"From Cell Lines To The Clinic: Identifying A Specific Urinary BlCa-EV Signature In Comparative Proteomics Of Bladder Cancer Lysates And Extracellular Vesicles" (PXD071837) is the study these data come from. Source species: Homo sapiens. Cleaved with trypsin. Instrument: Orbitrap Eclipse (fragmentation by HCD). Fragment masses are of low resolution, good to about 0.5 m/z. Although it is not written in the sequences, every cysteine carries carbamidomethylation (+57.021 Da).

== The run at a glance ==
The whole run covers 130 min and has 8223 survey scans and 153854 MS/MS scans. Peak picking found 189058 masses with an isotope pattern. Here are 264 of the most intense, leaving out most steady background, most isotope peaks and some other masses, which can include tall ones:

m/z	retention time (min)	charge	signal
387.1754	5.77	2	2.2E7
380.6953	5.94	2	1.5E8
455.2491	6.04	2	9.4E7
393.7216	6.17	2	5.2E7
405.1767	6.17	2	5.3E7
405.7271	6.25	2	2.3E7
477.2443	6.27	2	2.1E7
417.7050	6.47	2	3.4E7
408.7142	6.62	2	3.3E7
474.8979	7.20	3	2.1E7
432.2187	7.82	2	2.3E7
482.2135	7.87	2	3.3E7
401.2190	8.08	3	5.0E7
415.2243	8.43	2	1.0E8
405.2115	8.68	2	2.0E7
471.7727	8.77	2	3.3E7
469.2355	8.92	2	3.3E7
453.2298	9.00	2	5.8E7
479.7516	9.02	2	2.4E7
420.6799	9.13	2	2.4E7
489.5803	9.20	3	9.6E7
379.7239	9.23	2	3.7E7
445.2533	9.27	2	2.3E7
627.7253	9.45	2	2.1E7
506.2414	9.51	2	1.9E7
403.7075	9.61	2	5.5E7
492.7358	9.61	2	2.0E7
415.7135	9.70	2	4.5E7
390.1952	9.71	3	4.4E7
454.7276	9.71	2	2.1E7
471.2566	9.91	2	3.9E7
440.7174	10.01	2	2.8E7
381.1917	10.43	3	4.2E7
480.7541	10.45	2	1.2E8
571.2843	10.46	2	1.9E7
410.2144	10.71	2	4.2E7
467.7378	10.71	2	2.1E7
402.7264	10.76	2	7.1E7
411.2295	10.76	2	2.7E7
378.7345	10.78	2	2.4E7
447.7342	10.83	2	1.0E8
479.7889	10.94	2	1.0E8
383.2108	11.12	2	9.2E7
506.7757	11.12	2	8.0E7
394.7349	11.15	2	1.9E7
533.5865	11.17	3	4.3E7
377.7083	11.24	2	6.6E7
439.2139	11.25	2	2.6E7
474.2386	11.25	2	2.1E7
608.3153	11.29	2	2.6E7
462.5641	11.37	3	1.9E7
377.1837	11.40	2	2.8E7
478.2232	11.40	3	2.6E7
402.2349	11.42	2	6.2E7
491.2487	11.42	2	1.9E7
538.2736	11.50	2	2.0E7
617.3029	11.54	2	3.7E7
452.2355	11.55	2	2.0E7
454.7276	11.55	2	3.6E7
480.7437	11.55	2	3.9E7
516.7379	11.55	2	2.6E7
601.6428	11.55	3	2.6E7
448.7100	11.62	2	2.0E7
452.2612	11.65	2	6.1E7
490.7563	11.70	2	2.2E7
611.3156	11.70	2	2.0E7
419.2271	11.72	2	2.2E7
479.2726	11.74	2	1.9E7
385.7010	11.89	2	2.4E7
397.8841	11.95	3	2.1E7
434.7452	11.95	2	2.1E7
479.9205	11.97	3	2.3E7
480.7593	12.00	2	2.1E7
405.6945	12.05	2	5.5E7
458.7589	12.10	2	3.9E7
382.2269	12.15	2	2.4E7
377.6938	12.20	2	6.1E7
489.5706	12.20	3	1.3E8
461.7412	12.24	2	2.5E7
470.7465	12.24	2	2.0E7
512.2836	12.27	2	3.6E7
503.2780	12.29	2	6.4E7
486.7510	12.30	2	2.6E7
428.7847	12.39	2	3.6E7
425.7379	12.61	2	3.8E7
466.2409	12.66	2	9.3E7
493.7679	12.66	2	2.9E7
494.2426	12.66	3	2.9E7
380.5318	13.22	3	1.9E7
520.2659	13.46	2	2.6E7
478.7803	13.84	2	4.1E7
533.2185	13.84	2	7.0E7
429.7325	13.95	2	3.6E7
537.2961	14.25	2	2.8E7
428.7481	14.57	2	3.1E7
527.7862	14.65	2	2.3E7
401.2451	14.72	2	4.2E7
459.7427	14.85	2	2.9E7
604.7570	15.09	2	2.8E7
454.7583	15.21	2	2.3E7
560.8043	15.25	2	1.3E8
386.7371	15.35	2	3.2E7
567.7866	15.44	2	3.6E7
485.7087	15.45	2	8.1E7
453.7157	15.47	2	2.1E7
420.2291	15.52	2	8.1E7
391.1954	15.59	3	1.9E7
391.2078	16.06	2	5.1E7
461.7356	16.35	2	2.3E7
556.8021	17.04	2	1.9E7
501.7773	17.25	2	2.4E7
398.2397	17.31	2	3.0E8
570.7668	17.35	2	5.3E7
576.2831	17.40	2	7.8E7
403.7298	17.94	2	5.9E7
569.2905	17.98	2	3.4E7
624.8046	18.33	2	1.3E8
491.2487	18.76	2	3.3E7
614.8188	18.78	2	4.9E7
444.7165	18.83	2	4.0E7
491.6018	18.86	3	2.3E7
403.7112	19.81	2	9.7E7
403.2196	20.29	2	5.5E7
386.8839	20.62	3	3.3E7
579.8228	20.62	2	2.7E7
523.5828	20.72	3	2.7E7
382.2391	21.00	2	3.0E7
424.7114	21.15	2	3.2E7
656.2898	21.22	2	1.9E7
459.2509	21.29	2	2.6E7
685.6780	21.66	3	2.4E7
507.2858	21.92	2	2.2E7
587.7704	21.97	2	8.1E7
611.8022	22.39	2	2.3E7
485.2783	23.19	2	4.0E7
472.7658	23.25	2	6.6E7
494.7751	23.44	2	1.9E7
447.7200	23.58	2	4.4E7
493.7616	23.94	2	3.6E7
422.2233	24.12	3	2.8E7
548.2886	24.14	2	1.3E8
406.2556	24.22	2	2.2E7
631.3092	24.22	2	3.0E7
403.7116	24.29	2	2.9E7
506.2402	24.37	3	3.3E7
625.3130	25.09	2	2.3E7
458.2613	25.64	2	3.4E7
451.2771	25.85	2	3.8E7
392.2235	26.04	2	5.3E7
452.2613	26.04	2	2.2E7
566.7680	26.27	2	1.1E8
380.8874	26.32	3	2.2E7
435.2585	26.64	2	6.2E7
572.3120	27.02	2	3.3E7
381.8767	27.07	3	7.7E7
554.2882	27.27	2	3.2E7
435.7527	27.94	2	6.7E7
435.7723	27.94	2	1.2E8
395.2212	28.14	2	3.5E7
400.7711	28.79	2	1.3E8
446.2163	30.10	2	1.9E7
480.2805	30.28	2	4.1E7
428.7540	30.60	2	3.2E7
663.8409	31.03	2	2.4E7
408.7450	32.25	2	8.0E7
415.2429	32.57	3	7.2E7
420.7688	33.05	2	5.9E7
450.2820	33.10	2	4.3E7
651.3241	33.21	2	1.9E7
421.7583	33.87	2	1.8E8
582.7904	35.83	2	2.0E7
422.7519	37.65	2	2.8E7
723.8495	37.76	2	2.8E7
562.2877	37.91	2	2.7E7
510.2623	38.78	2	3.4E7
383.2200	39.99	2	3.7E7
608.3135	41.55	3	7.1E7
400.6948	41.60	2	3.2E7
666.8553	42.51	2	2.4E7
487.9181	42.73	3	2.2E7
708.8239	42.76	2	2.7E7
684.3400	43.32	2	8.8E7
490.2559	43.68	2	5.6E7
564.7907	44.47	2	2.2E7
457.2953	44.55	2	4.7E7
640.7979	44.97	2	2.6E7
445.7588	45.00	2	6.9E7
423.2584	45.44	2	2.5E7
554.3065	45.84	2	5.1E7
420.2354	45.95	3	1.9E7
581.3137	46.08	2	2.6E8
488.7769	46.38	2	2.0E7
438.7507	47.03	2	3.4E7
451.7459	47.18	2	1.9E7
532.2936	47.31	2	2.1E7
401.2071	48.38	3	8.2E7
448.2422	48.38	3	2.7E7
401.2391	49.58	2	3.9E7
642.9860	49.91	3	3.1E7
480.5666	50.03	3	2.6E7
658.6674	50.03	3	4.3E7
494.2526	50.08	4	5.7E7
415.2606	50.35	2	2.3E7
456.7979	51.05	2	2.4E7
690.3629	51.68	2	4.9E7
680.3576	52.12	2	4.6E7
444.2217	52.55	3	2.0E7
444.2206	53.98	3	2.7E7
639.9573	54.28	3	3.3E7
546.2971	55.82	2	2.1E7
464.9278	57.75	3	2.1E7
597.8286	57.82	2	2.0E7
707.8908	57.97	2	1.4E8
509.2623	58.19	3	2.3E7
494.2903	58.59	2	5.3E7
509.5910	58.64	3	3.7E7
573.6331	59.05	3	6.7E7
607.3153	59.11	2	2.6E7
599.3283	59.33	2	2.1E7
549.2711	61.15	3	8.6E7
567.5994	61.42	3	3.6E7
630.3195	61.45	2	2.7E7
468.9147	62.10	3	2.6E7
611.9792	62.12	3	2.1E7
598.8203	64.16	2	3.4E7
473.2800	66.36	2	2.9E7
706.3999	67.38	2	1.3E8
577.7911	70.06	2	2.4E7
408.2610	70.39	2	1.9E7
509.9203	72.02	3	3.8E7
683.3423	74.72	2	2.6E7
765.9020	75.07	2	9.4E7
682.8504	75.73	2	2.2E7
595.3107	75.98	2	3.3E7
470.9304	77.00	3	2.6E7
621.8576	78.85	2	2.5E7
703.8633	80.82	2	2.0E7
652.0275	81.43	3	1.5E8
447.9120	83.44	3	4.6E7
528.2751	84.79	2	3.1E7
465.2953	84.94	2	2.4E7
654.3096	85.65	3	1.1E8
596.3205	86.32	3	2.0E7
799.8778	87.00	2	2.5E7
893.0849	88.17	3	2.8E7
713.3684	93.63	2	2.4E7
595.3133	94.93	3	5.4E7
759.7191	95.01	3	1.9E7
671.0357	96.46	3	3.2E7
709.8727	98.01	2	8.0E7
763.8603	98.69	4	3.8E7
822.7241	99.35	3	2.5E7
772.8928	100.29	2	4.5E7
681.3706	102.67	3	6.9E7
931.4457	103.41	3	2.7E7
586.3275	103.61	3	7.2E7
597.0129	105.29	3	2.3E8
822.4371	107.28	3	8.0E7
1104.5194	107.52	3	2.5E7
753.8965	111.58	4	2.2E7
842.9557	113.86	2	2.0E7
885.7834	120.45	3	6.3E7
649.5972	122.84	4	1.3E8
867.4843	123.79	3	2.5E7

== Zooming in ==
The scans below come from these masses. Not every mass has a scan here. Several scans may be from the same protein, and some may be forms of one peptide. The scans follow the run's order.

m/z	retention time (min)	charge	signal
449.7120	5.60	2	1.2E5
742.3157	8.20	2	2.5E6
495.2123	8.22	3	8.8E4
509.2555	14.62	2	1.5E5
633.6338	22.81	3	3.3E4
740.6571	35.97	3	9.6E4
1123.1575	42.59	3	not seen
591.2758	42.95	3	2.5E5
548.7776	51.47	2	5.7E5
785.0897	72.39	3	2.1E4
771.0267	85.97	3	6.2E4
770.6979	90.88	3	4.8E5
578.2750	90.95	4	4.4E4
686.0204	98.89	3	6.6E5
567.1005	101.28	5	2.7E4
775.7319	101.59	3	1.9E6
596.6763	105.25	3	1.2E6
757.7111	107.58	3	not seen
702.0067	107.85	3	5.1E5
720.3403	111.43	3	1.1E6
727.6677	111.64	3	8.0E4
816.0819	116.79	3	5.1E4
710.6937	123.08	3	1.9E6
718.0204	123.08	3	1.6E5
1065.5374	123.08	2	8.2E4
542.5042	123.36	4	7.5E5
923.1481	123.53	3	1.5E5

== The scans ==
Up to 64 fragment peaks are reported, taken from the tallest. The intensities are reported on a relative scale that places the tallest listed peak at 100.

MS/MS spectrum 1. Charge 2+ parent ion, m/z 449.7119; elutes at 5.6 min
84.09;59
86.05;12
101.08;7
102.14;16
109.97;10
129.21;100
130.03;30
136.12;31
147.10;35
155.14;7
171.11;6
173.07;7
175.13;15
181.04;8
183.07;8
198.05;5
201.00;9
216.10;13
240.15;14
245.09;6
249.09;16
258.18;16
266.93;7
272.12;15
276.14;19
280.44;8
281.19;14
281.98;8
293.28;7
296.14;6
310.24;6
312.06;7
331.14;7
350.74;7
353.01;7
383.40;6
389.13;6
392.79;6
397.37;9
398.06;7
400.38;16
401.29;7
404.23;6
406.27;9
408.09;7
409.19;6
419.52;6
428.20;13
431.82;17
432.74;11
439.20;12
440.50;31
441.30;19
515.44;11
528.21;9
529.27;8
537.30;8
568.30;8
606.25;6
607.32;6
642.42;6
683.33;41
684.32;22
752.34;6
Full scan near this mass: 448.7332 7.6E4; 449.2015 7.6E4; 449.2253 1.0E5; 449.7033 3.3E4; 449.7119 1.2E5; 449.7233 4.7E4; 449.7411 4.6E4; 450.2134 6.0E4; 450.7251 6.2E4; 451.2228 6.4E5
Candidate peptides:
1) SKDEYEK [0.99]
From: Serine/arginine-rich splicing factor 6 (SRSF6, Q13247)
Matched peaks: 129.21 = y1-H2O; 136.12 = Y immonium; 147.10 = y1; 198.05 = b2-H2O; 216.10 = b2; 258.18 = y2-H2O; 276.14 = y2; 331.14 = b3; 406.27 = y6 2+; 439.20 = y3; 440.50 = p-H2O 2+; 568.30 = y4; 606.25 = b5-NH3; 683.33 = y5; 684.32 = y5 isotope; 752.34 = b6

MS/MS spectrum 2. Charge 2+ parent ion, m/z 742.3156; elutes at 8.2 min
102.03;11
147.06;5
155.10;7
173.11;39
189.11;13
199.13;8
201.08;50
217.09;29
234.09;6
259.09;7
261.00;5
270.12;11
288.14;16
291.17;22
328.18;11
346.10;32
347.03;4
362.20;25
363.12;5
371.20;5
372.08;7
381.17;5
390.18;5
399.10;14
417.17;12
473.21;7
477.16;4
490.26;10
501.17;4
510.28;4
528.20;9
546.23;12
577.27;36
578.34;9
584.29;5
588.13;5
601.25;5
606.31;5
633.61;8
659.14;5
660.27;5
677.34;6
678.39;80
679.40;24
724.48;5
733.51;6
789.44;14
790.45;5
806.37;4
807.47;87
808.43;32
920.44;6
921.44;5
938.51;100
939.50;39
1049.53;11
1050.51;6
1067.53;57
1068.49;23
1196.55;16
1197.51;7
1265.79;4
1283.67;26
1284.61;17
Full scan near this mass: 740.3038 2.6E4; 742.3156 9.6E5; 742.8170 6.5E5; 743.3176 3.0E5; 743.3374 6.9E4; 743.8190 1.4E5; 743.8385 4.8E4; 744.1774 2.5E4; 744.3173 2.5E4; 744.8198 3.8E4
Candidate peptides:
1) AESEEMETSQAGSK [0.99]
From: Heat shock 70 kDa protein 4 (HSPA4, P34932)
Matched peaks: 147.06 = y1; 173.11 = a2; 201.08 = b2; 217.09 = y2-NH3; 234.09 = y2; 270.12 = b3-H2O; 288.14 = b3; 291.17 = y3; 362.20 = y4; 363.12 = y4 isotope; 399.10 = b4-H2O; 417.17 = b4; 473.21 = y5-NH3; 490.26 = y5; 528.20 = b5-H2O; 546.23 = b5; 577.27 = y6; 578.34 = y6 isotope; 659.14 = b6-H2O; 677.34 = b6; 678.39 = y7; 679.40 = y7 isotope; 733.51 = p-H2O 2+; 789.44 = y8-H2O; 806.37 = b7; 807.47 = y8; 808.43 = y8 isotope; 920.44 = y9-H2O; 938.51 = y9; 939.50 = y9 isotope; 1049.53 = y10-H2O; 1067.53 = y10; 1068.49 = y10 isotope; 1196.55 = y11; 1197.51 = y11 isotope; 1283.67 = y12; 1284.61 = y12 isotope

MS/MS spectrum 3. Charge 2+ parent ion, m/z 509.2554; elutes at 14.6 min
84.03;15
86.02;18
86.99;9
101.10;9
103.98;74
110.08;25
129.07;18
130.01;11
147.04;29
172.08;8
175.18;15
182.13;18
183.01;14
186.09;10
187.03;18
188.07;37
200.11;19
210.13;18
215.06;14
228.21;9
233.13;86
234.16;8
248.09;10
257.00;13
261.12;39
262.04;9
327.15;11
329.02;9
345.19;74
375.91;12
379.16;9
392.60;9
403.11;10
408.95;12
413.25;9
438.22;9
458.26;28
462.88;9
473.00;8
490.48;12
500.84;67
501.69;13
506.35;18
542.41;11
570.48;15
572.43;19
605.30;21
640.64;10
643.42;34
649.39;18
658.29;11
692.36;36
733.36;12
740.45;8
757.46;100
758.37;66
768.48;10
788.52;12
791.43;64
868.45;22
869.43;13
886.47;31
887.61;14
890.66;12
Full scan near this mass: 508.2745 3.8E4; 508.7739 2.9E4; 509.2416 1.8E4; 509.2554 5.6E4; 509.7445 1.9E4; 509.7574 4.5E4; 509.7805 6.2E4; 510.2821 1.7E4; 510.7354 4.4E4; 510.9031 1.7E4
Candidate peptides:
1) MENANLPTK [0.99]
From: Actin remodeling regulator NHS (NHS, Q6T4R5)
Matched peaks: 86.02 = L/I immonium; 129.07 = y1-H2O; 147.04 = y1; 233.13 = a2; 248.09 = y2; 261.12 = b2; 345.19 = y3; 458.26 = y4; 572.43 = y5; 643.42 = y6; 740.45 = y7-NH3; 757.46 = y7; 868.45 = y8-H2O; 886.47 = y8; 887.61 = y8 isotope

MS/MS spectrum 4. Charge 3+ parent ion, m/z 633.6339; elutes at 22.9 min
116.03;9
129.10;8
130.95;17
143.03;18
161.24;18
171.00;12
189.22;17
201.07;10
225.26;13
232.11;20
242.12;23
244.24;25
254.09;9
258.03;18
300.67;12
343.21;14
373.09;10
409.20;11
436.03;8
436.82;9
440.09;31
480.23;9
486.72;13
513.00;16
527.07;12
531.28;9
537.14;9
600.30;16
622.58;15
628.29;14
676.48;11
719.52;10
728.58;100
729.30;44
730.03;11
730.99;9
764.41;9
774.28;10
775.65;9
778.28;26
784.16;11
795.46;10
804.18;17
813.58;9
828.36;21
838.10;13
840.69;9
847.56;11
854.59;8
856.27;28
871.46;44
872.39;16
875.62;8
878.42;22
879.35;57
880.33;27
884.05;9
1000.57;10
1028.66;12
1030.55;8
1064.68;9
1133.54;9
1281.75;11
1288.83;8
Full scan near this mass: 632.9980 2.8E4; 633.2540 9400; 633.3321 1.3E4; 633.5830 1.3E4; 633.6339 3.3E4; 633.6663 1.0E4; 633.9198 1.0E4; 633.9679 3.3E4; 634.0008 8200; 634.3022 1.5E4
Candidate peptides:
1) STSGPRPGCQPSSPCVPK [0.90]
From: TRAF-type zinc finger domain-containing protein 1 (TRAFD1, O14545)
Matched peaks: 129.10 = y1-H2O; 189.22 = b2; 244.24 = y2; 258.03 = b3-H2O; 300.67 = y5 2+; 343.21 = y3; 600.30 = y5; 774.28 = y7; 784.16 = y14 2+; 828.36 = b16 2+; 856.27 = y16 2+; 871.46 = y8; 872.39 = y8 isotope

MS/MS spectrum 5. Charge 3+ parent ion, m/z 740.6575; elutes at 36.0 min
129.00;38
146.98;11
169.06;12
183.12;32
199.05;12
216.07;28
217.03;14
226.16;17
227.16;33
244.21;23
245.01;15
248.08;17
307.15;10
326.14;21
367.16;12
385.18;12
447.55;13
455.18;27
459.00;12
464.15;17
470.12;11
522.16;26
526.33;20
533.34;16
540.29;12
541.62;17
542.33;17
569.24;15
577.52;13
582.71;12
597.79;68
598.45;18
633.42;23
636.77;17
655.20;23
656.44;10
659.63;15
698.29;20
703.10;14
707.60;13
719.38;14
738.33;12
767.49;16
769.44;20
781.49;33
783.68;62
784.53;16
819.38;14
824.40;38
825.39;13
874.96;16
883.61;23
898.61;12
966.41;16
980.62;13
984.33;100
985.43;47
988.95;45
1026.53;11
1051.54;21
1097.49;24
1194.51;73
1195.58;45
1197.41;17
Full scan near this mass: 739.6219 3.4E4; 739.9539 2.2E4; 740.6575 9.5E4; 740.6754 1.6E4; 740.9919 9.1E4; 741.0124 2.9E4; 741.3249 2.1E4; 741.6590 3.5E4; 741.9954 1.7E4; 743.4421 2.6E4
Candidate peptides:
1) NEPEVEAEQPLCSSQSQCK [0.99]
From: Gem-associated protein 5 (GEMIN5, Q8TEQ6)
Matched peaks: 129.00 = y1-H2O; 146.98 = y1; 216.07 = a2; 226.16 = b2-H2O; 227.16 = b2-NH3; 244.21 = b2; 307.15 = y2; 470.12 = b4; 522.16 = y4; 569.24 = b5; 597.79 = y10 2+; 698.29 = b6; 719.38 = y6-H2O; 769.44 = b7; 824.40 = y7; 825.39 = y7 isotope; 966.41 = y8-H2O; 984.33 = y8; 985.43 = y8 isotope; 988.95 = y17 2+; 1026.53 = b9; 1097.49 = y9; 1194.51 = y10; 1195.58 = y10 isotope

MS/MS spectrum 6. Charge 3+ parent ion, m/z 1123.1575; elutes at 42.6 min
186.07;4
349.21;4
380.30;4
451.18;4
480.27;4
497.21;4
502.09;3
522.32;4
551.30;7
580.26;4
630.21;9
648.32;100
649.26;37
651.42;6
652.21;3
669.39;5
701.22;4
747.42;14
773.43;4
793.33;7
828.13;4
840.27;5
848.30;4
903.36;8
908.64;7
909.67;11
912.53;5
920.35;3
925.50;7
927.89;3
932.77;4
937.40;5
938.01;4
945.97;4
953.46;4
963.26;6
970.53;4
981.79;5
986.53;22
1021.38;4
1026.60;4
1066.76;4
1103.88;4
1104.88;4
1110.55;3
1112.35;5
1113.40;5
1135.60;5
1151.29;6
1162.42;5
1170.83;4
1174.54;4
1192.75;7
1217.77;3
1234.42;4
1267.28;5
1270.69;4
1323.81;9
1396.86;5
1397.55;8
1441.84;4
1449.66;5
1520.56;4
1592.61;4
Candidate peptides:
1) NAEQNGPVDGQGDNPGPQ(deam)AAEQGTDTAVPSDSDK [0.40]
2) NAEQNGPVDGQGDN(deam)PGPQAAEQGTDTAVPSDSDK [0.15]
3) NAEQNGPVDGQGDNPGPQAAEQGTDTAVPSDSDK picked at isotope +1 [0.15]
4) NAEQNGPVDGQGDNPGPQAAEQ(deam)GTDTAVPSDSDK [0.10]
From: Heat shock 70 kDa protein 4 (HSPA4, P34932), if the peptide is right
Matched peaks, assuming the first: 186.07 = b2; 349.21 = y3; 551.30 = y5; 630.21 = y6-H2O; 648.32 = y6; 649.26 = y6 isotope; 747.42 = y7; 909.67 = y18 2+; 925.50 = b9; 938.01 = y19 2+; 986.53 = y20 2+; 1110.55 = b11; 1135.60 = y11; 1174.54 = y12-H2O; 1397.55 = y29-H2O 2+ or y29-NH3 2+; 1449.66 = y14

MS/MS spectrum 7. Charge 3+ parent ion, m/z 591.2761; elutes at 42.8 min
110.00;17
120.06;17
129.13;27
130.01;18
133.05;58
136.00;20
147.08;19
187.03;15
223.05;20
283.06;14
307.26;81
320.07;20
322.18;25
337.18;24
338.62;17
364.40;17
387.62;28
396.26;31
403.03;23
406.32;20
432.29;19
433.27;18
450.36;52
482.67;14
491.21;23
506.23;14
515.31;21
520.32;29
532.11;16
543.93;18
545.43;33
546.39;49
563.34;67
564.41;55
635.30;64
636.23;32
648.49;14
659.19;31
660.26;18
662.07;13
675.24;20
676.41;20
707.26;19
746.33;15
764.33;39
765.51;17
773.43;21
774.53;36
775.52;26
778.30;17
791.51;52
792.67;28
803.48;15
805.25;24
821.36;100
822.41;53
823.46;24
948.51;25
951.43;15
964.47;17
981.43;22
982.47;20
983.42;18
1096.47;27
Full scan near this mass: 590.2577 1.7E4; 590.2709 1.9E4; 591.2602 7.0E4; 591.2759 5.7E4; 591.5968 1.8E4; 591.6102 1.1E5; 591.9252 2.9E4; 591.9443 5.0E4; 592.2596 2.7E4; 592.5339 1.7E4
Candidate peptides:
1) QAHILLDCGEDNVCK [0.99]
From: Integrin alpha-V (ITGAV, P06756)
Matched peaks: 110.00 = H immonium; 129.13 = y1-H2O; 147.08 = y1; 307.26 = y2; 337.18 = b3; 396.26 = b7 2+; 406.32 = y3; 432.29 = b4-H2O; 450.36 = b4; 491.21 = y8 2+; 520.32 = y4; 545.43 = b5-H2O; 546.39 = b5-NH3; 563.34 = b5; 635.30 = y5; 636.23 = y5 isotope; 648.49 = a6; 662.07 = y11 2+; 676.41 = b6; 746.33 = y6-H2O; 764.33 = y6; 765.51 = y6 isotope; 773.43 = b7-H2O; 791.51 = b7; 792.67 = b7 isotope; 821.36 = y7; 951.43 = b8; 981.43 = y8; 1096.47 = y9

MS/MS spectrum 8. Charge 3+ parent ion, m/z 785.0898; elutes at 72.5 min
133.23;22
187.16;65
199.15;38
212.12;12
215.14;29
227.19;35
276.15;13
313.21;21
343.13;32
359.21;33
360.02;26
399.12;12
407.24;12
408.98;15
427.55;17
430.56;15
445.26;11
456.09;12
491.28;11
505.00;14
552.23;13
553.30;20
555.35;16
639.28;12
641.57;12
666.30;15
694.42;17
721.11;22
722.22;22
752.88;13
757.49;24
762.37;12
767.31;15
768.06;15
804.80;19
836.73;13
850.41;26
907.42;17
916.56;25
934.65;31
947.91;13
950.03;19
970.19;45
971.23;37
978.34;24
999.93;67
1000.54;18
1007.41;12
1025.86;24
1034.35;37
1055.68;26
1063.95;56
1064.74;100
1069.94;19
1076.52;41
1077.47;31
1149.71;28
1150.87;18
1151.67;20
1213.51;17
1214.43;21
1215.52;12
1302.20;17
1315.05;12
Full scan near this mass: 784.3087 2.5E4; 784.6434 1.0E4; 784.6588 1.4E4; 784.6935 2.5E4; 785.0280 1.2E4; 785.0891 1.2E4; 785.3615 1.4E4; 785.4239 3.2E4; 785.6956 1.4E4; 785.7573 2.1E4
Candidate peptides:
1) LLESQEPAHAQPASPQNVLPVK [0.90]
From: Ubiquitin-protein ligase E3B (UBE3B, Q7Z3V4)
Matched peaks: 199.15 = a2; 227.19 = b2; 343.13 = y3; 456.09 = y4; 491.28 = y9 2+; 552.23 = y16 3+; 553.30 = b5-H2O; 555.35 = y5; 639.28 = y12 2+; 850.41 = b8-H2O; 999.93 = y19 2+; 1063.95 = y20 2+; 1076.52 = b10; 1077.47 = b10 isotope; 1149.71 = y11; 1150.87 = y11 isotope

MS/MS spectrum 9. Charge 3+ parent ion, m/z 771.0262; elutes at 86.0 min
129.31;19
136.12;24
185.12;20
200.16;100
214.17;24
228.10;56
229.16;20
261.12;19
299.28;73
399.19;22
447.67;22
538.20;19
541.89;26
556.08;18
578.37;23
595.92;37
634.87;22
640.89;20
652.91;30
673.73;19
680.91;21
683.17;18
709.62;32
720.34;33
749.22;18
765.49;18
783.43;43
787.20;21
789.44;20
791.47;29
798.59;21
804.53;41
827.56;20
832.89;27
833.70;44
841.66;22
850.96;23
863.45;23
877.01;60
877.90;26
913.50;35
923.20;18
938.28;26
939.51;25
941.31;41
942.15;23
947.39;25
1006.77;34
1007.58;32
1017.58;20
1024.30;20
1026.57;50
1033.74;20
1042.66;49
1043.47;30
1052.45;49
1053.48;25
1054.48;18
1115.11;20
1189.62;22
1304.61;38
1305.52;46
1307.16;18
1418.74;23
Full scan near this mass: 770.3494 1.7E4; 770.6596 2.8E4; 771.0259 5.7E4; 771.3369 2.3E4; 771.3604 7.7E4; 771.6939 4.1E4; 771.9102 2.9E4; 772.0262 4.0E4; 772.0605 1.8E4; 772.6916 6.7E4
Candidate peptides:
1) NLAMEATYIN(deam)HNFSQQCLR [0.60]
2) NLAMEATYINHN(deam)FSQQCLR [0.30]
From: Eukaryotic translation initiation factor 3 subunit D (EIF3D, O15371)
Matched peaks, assuming the first: 136.12 = Y immonium; 200.16 = a2; 228.10 = b2; 299.28 = b3; 652.91 = y10 2+; 709.62 = y11 2+; 791.47 = y6; 804.53 = b14 2+; 841.66 = y13 2+; 877.01 = y14 2+; 938.28 = y7; 941.31 = y15 2+; 1006.77 = y16 2+; 1033.74 = y17-H2O 2+; 1042.66 = y17 2+; 1052.45 = y8; 1053.48 = y8 isotope; 1189.62 = y9; 1304.61 = y10

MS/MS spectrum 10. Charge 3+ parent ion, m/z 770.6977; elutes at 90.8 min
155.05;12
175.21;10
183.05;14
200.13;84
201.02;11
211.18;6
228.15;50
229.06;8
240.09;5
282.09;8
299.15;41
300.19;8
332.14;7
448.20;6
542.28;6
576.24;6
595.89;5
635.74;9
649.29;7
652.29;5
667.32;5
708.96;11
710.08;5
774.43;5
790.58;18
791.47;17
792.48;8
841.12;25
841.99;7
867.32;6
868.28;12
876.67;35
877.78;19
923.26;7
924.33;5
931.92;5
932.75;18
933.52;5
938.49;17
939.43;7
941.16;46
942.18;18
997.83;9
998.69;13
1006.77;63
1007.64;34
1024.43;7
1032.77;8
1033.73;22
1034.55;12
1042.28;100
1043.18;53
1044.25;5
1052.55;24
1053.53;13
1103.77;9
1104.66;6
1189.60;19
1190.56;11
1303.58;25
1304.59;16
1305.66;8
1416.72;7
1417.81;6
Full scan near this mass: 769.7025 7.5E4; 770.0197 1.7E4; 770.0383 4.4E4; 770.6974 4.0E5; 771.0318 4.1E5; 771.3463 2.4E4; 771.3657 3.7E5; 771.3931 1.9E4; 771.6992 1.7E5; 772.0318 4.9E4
Candidate peptides:
1) NLAMEATYINHNFSQQCLR [0.99]
From: Eukaryotic translation initiation factor 3 subunit D (EIF3D, O15371)
Matched peaks: 175.21 = y1; 200.13 = a2; 211.18 = b2-NH3; 228.15 = b2; 282.09 = b3-NH3; 299.15 = b3; 448.20 = y3; 542.28 = b5-NH3; 576.24 = y4; 652.29 = y10 2+; 708.96 = y11 2+; 774.43 = y6-NH3; 790.58 = y12 2+; 841.12 = y13 2+; 868.28 = b15 2+; 876.67 = y14 2+; 938.49 = y7; 939.43 = y7 isotope; 941.16 = y15 2+; 1006.77 = y16 2+; 1042.28 = y17 2+; 1052.55 = y8; 1053.53 = y8 isotope; 1189.60 = y9; 1190.56 = y9 isotope; 1303.58 = y10; 1304.59 = y10 isotope; 1416.72 = y11; 1417.81 = y11 isotope

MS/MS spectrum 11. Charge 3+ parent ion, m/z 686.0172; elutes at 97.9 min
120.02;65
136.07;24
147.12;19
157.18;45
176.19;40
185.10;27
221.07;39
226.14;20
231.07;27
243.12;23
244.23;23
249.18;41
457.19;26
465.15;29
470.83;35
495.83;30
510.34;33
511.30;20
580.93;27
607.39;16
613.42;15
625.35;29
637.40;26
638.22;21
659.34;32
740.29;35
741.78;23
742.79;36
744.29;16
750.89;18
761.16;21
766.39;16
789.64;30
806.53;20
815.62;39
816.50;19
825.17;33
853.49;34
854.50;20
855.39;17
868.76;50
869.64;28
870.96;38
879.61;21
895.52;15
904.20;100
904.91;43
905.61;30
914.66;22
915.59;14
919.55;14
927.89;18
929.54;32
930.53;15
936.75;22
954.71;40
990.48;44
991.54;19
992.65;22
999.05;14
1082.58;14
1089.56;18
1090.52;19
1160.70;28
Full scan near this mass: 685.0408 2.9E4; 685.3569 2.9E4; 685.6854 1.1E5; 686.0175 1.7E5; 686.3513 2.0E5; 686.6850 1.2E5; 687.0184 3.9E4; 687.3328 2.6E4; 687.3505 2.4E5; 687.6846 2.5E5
Candidate peptides:
1) ALNQEQVIAVHIDN(deam)GFMR [0.90]
From: GMP synthase [glutamine-hydrolyzing] (GMPS, P49915)
Matched peaks: 120.02 = F immonium; 157.18 = a2 or y1-H2O; 185.10 = b2; 495.83 = y8 2+; 510.34 = y4; 580.93 = y10 2+; 607.39 = y5-H2O; 625.35 = y5; 637.40 = y11 2+; 659.34 = b12 2+; 740.29 = y6; 750.89 = y13 2+; 766.39 = b7-NH3; 806.53 = y14-H2O 2+; 815.62 = y14 2+; 853.49 = y7; 854.50 = y7 isotope; 879.61 = y15 2+ or b8-NH3; 936.75 = y16 2+; 990.48 = y8; 991.54 = y8 isotope; 1089.56 = y9; 1160.70 = y10

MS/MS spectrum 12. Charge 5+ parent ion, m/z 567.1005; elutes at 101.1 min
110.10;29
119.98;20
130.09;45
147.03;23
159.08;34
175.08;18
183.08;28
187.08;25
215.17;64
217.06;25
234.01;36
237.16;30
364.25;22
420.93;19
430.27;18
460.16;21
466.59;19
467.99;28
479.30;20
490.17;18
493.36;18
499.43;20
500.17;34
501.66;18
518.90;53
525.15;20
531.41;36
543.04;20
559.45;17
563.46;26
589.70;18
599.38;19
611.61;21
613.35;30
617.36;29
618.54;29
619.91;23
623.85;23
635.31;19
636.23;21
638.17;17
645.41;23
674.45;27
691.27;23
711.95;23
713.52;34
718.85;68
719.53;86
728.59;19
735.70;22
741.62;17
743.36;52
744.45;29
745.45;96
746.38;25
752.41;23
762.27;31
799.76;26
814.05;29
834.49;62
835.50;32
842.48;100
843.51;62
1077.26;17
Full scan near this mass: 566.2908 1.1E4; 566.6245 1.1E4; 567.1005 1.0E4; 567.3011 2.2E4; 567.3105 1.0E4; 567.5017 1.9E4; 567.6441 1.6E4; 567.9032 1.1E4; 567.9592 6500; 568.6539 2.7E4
Candidate peptides:
1) ELPPISPEHSSEEVHQAVLNLHGIAK [0.90]
From: DIS3-like exonuclease 2 (DIS3L2, Q8IYB7)
Matched peaks: 110.10 = H immonium; 147.03 = y1; 215.17 = a2; 525.15 = y5; 611.61 = y17 3+; 638.17 = y6; 752.41 = y7; 834.49 = b23 3+ or b15 2+

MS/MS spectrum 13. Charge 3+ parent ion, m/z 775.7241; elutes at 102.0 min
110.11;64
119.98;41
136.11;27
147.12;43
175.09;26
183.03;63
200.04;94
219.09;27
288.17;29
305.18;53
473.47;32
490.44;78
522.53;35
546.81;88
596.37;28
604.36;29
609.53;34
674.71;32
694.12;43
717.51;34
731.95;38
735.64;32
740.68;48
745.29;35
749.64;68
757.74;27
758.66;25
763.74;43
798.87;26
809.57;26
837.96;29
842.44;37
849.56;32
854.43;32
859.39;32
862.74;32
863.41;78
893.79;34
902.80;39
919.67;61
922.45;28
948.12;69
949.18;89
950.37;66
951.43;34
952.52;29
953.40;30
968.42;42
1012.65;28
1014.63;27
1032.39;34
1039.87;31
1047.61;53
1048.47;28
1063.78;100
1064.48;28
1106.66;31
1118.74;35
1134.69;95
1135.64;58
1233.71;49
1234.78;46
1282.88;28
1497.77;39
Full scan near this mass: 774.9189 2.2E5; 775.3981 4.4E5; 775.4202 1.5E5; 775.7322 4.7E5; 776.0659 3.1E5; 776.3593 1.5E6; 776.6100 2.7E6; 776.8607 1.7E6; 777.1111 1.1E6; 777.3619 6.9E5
Candidate peptides:
1) AQTEGIN(deam)ISEEALNHLGEIGTK [0.75]
From: RuvB-like 1 (RUVBL1, Q9Y265), if the peptide is right
Matched peaks: 110.11 = H immonium; 147.12 = y1; 183.03 = b2-NH3; 200.04 = b2; 288.17 = y3-NH3; 305.18 = y3; 604.36 = y6; 717.51 = y7; 749.64 = y14 2+; 854.43 = y8; 863.41 = y16 2+; 968.42 = y9; 1039.87 = b20 2+; 1063.78 = y20 2+; 1064.48 = y10-NH3; 1497.77 = y14

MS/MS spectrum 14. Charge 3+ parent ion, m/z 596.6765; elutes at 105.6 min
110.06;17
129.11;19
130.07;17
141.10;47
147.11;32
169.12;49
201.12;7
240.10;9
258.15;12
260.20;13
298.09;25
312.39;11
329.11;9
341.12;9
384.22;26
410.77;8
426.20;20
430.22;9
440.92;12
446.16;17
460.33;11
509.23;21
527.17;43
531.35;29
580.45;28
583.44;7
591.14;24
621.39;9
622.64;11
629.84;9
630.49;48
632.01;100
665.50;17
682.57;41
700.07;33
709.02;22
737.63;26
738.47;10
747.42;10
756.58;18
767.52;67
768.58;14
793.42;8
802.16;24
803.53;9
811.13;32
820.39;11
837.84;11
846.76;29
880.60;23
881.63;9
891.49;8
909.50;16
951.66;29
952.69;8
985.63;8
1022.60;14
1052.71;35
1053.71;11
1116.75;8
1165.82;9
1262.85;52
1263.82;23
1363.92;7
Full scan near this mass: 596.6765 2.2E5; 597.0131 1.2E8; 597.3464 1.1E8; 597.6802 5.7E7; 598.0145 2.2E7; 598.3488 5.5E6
Candidate peptides:
1) ALEHSALAINHKLEIK picked at isotope +1 [0.75]
Matched peaks: 110.06 = H immonium; 129.11 = y1-H2O; 147.11 = y1; 260.20 = y2; 384.22 = y6 2+; 630.49 = y5; 700.07 = b13 2+; 737.63 = y13 2+; 767.52 = y6; 768.58 = y6 isotope; 793.42 = b8; 802.16 = y14 2+

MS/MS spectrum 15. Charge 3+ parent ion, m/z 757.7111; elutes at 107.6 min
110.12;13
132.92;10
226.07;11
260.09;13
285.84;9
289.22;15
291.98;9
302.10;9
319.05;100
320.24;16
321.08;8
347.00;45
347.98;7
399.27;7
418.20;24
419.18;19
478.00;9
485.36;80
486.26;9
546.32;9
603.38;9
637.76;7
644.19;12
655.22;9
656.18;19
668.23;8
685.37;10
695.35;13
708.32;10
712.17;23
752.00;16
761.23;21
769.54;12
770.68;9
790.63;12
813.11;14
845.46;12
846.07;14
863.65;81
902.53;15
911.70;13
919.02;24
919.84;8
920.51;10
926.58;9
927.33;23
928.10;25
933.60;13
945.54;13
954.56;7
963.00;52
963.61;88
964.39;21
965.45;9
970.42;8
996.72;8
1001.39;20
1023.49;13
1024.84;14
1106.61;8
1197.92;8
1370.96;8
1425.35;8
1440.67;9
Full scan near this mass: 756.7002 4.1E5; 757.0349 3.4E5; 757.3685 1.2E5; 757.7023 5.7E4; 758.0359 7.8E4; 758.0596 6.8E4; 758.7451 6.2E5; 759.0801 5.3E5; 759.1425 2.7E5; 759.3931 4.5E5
Candidate peptides:
1) CWAQGMDGWRPLQSIPQLK [0.99]
From: DnaJ homolog subfamily C member 13 (DNAJC13, O75165)
Matched peaks: 132.92 = a1; 260.09 = y2; 319.05 = a2; 347.00 = b2; 418.20 = b3; 485.36 = y4; 486.26 = y4 isotope; 668.23 = y6-NH3; 685.37 = y6; 712.17 = y12 2+; 752.00 = p-H2O 3+; 769.54 = y13 2+; 863.65 = y15 2+; 926.58 = y8; 927.33 = y16 2+; 933.60 = b16-H2O 2+; 963.00 = y17 2+; 1023.49 = y9

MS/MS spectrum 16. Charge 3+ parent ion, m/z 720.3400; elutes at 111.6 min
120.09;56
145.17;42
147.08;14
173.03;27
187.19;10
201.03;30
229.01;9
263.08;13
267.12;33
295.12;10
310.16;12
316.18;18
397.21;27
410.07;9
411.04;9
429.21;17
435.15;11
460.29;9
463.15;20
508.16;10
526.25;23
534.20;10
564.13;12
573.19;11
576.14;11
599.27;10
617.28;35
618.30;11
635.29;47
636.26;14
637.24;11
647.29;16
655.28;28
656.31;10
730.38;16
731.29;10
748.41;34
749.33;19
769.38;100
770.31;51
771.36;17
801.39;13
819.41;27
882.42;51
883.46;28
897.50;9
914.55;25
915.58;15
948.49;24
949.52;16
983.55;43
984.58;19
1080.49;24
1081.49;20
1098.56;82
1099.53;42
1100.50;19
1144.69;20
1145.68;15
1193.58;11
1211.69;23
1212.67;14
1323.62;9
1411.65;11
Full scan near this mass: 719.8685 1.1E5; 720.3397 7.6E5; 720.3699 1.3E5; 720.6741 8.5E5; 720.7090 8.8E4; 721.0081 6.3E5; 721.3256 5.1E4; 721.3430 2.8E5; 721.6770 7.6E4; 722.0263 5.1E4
Candidate peptides:
1) TAFDEAIAELDTLNEESYK [0.99]
From: 14-3-3 protein beta/alpha (YWHAB, P31946)
Matched peaks: 120.09 = F immonium; 145.17 = a2; 147.08 = y1; 173.03 = b2; 310.16 = y2; 397.21 = y3; 435.15 = b4; 526.25 = y4; 564.13 = b5; 617.28 = b6-H2O; 618.30 = b6-H2O isotope; 635.29 = b6; 636.26 = b6 isotope; 655.28 = y5; 656.31 = y5 isotope; 730.38 = b7-H2O; 748.41 = b7; 749.33 = b7 isotope; 769.38 = y6; 770.31 = y6 isotope; 801.39 = b8-H2O; 819.41 = b8; 882.42 = y7; 883.46 = y7 isotope; 948.49 = b9; 949.52 = b9 isotope; 983.55 = y8; 984.58 = y8 isotope; 1080.49 = y9-H2O; 1081.49 = y9-H2O isotope; 1098.56 = y9; 1099.53 = y9 isotope; 1193.58 = y10-H2O; 1211.69 = y10; 1212.67 = y10 isotope; 1323.62 = y11-NH3; 1411.65 = y12

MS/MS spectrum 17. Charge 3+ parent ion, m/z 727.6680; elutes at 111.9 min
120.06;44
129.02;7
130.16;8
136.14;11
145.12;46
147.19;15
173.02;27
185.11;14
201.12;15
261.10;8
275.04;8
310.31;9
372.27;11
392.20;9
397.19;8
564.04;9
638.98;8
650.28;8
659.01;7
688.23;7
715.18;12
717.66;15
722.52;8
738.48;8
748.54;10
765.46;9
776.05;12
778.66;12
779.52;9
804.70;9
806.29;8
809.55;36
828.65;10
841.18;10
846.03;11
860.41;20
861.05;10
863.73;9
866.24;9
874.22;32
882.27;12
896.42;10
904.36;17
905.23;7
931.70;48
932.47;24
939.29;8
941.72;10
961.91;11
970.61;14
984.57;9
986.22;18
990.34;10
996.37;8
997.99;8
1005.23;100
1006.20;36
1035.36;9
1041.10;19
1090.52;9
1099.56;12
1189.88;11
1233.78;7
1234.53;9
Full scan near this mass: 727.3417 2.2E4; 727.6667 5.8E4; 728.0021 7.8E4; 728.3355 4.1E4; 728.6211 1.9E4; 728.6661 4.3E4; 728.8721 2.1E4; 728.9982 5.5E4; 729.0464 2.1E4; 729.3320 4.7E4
Compared with scan 16, this peptide measures about 21.98 Da heavier. Shared peaks include that scan's b2, b5, y1, y2 and y3. Moved by the same mass: scan 16's y7 to 904.36.
Candidate peptides:
1) TAFDEAIAELDTLNEESYK with a sodium ion in place of a proton (+21.982 Da); the site is not settled [0.90]
From: 14-3-3 protein beta/alpha (YWHAB, P31946)
Matched peaks: 120.06 = F immonium; 129.02 = y1-H2O; 136.14 = Y immonium; 145.12 = a2; 147.19 = y1; 173.02 = b2; 310.31 = y2; 397.19 = y3; 564.04 = b5; 717.66 = y12 2+; 809.55 = y14 2+; 874.22 = y15 2+; 904.36 = y7; 905.23 = y7 isotope; 931.70 = y16 2+; 1005.23 = y8 or y17 2+

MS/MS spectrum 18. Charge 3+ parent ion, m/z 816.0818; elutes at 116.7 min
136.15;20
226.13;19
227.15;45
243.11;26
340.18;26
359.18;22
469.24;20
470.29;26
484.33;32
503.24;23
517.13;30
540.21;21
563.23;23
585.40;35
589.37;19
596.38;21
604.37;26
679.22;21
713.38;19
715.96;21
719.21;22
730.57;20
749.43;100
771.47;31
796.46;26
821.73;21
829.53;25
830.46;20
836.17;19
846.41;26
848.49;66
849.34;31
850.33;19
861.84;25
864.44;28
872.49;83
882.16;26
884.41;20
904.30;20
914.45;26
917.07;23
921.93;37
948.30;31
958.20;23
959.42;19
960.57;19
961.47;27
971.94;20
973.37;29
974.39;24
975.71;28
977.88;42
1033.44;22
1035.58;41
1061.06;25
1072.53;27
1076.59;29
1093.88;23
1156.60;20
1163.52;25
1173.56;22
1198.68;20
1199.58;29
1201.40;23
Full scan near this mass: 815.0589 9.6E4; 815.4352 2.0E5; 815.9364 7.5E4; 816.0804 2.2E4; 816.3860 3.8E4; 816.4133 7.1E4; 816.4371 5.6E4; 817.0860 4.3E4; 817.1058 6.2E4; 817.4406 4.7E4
Candidate peptides:
1) LLLEPMFEVPNSDIVCVEVDK [0.99]
From: ATP-dependent clpX-like chaperone, mitochondrial (CLPX, O76031)
Matched peaks: 227.15 = b2; 340.18 = b3; 469.24 = b4; 585.40 = b10 2+; 589.37 = y5; 749.43 = y6; 848.49 = y7; 849.34 = y7 isotope; 961.47 = y8; 973.37 = b8; 1072.53 = b9; 1076.59 = y9; 1163.52 = y10

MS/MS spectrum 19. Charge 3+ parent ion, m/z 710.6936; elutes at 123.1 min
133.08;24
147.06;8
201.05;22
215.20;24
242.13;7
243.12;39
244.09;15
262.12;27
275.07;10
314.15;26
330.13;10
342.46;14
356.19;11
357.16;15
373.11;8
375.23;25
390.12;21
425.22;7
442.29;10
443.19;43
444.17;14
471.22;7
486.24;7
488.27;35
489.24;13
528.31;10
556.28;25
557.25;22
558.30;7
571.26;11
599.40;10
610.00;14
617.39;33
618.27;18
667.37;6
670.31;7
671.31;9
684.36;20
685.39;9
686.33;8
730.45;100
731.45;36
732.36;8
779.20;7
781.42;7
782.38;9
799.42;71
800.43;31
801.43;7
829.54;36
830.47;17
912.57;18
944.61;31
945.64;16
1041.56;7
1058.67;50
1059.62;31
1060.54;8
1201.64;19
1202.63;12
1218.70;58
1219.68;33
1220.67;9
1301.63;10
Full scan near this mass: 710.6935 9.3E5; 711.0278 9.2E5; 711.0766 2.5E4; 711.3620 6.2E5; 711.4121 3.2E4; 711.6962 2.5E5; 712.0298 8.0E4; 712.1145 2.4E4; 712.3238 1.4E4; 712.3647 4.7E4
Candidate peptides:
1) IEAELQDICNDVLELLDK [0.99]
From: 14-3-3 protein beta/alpha (YWHAB, P31946)
Matched peaks: 147.06 = y1; 215.20 = a2; 243.12 = b2; 262.12 = y2; 314.15 = b3; 375.23 = y3; 425.22 = b4-H2O; 443.19 = b4; 444.17 = b4 isotope; 471.22 = y4-NH3; 488.27 = y4; 489.24 = y4 isotope; 556.28 = b5; 599.40 = y5-H2O; 610.00 = y10 2+; 617.39 = y5; 667.37 = b6-NH3; 684.36 = b6; 685.39 = b6 isotope; 730.45 = y6; 731.45 = y6 isotope; 781.42 = b7-H2O; 782.38 = b7-NH3; 799.42 = b7; 800.43 = b7 isotope; 829.54 = y7; 830.47 = y7 isotope; 912.57 = b8; 944.61 = y8 or y16 2+; 1041.56 = y9-NH3; 1058.67 = y9; 1059.62 = y9 isotope; 1218.70 = y10; 1219.68 = y10 isotope; 1301.63 = b11

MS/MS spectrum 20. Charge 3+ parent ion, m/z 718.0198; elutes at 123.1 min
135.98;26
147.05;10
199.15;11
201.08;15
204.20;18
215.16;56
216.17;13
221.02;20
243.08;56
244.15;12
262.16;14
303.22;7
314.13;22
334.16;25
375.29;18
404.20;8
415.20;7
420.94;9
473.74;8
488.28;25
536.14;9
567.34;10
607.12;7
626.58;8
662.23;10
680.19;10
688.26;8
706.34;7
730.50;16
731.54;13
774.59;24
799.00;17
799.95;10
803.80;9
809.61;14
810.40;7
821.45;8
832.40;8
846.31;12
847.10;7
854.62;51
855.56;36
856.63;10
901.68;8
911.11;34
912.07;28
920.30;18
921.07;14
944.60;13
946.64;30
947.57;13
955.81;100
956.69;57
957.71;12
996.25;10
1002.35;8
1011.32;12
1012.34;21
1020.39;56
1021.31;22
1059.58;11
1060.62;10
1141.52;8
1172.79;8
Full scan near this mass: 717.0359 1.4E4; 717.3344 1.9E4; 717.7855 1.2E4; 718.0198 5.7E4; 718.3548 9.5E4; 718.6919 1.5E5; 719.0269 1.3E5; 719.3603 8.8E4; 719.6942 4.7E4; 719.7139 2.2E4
Against scan 19, this peptide measures about 21.98 Da heavier. Recurring here: scan 19's b2, b3, y1, y2, y3, y4 and y6. Moved by the same mass: that scan's b7 to 821.45.
Candidate peptides:
1) IEAELQDICNDVLELLDK with a sodium ion in place of a proton (+21.982 Da) (unlocalised) [0.90]
From: 14-3-3 protein beta/alpha (YWHAB, P31946)
Matched peaks: 147.05 = y1; 215.16 = a2; 243.08 = b2; 262.16 = y2; 314.13 = b3; 375.29 = y3; 488.28 = y4; 662.23 = b11 2+; 730.50 = y6; 799.00 = y13 2+; 821.45 = b7; 911.11 = y15-H2O 2+; 920.30 = y15 2+; 944.60 = y8; 955.81 = y16 2+; 1020.39 = y17 2+

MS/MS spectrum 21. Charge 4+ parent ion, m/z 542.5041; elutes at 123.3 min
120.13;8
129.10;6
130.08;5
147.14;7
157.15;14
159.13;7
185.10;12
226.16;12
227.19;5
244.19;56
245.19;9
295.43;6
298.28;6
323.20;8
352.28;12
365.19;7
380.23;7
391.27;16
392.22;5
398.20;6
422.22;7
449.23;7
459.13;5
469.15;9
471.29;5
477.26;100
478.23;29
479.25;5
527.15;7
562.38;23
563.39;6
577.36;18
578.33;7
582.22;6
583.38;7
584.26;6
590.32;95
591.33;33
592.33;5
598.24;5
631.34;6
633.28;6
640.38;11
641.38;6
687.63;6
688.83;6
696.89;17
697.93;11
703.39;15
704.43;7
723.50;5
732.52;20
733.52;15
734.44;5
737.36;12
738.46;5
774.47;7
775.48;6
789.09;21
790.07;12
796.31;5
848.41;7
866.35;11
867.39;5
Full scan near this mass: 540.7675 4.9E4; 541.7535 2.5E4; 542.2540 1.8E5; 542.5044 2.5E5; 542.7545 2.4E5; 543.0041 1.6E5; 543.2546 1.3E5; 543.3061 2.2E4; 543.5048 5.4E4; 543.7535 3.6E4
Candidate peptides:
1) EGGEESANLDFMLALSLQNE [0.55]
2) CHVCVECGLDFSTLTQLK [0.10]
From: TRAF-type zinc finger domain-containing protein 1 (TRAFD1, O14545), if the peptide is right
Matched peaks, assuming the first: 120.13 = F immonium; 159.13 = a2; 226.16 = b3-H2O; 244.19 = b3; 590.32 = y5; 591.33 = y5 isotope; 703.39 = y6; 704.43 = y6 isotope

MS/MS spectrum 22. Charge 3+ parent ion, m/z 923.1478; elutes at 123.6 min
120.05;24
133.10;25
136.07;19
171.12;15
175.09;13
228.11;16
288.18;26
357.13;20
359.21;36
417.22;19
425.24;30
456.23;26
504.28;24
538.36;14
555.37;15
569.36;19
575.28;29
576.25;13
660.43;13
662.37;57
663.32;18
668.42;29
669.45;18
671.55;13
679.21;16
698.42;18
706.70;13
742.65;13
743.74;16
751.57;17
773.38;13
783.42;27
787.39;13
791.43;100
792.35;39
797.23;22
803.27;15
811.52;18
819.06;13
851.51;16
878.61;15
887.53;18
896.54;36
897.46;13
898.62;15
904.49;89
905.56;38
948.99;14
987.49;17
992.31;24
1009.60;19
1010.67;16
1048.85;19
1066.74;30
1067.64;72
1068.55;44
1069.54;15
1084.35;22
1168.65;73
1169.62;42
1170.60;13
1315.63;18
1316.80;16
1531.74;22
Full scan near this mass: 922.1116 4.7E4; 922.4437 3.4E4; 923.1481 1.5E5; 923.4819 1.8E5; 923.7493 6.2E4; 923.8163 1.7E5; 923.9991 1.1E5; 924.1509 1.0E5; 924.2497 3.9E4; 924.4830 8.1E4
Candidate peptides:
1) VVCPVIDIINLDTFTYIESASELR [0.99]
From: Polypeptide N-acetylgalactosaminyltransferase 14 (GALNT14, Q96FL9)
Matched peaks: 120.05 = F immonium; 136.07 = Y immonium; 175.09 = y1; 288.18 = y2; 359.21 = b3; 417.22 = y3; 456.23 = b4; 504.28 = y4; 555.37 = b5; 575.28 = y5; 576.25 = y5 isotope; 662.37 = y6; 663.32 = y6 isotope; 668.42 = b6; 773.38 = y7-H2O; 783.42 = b7; 791.43 = y7; 792.35 = y7 isotope; 887.53 = y8-NH3; 896.54 = b8; 897.46 = b8 isotope; 904.49 = y8; 905.56 = y8 isotope; 1009.60 = b9; 1067.64 = y9; 1068.55 = y9 isotope; 1168.65 = y10; 1169.62 = y10 isotope; 1315.63 = y11; 1316.80 = y11 isotope; 1531.74 = y13

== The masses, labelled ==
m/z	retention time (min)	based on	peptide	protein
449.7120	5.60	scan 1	SKDEYEK	SRSF6
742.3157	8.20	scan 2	AESEEMETSQAGSK	HSPA4
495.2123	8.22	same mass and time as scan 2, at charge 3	AESEEMETSQAGSK	HSPA4
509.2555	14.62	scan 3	MENANLPTK	NHS
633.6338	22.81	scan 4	STSGPRPGCQPSSPCVPK	TRAFD1
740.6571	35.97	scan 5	NEPEVEAEQPLCSSQSQCK	GEMIN5
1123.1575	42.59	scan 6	NAEQNGPVDGQGDNPGPQ(deam)AAEQGTDTAVPSDSDK (only a guess)	HSPA4, if the peptide is right
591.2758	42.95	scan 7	QAHILLDCGEDNVCK	ITGAV
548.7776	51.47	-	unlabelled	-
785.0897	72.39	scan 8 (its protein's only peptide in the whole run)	LLESQEPAHAQPASPQNVLPVK	UBE3B (rests on one peptide)
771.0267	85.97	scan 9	NLAMEATYIN(deam)HNFSQQCLR (site uncertain)	EIF3D
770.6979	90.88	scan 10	NLAMEATYINHNFSQQCLR	EIF3D
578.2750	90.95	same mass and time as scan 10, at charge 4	NLAMEATYINHNFSQQCLR	EIF3D
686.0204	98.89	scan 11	ALNQEQVIAVHIDN(deam)GFMR	GMPS
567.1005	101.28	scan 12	ELPPISPEHSSEEVHQAVLNLHGIAK	DIS3L2
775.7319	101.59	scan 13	AQTEGIN(deam)ISEEALNHLGEIGTK (uncertain)	RUVBL1, if the peptide is right
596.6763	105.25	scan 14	ALEHSALAINHKLEIK picked at isotope +1 (uncertain)	-
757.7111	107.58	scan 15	CWAQGMDGWRPLQSIPQLK	DNAJC13
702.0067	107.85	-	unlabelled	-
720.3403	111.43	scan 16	TAFDEAIAELDTLNEESYK	YWHAB
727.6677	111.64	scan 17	TAFDEAIAELDTLNEESYK + a sodium ion in place of a proton (+21.982 Da) (site open)	YWHAB
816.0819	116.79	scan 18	LLLEPMFEVPNSDIVCVEVDK	CLPX
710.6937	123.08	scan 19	IEAELQDICNDVLELLDK	YWHAB
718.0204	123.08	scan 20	IEAELQDICNDVLELLDK, carrying a sodium ion in place of a proton (+21.982 Da) at an undetermined site	YWHAB
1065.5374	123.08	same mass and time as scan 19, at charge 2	IEAELQDICNDVLELLDK	YWHAB
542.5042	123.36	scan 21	EGGEESANLDFMLALSLQNE (uncertain)	TRAFD1, if the peptide is right
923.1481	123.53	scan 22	VVCPVIDIINLDTFTYIESASELR	GALNT14

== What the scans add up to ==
- Scans 16, 17, 19 and 20: 2 peptides of 14-3-3 protein beta/alpha (YWHAB, P31946). These scans cover residues 88-105 and 196-214 of its 246 residues.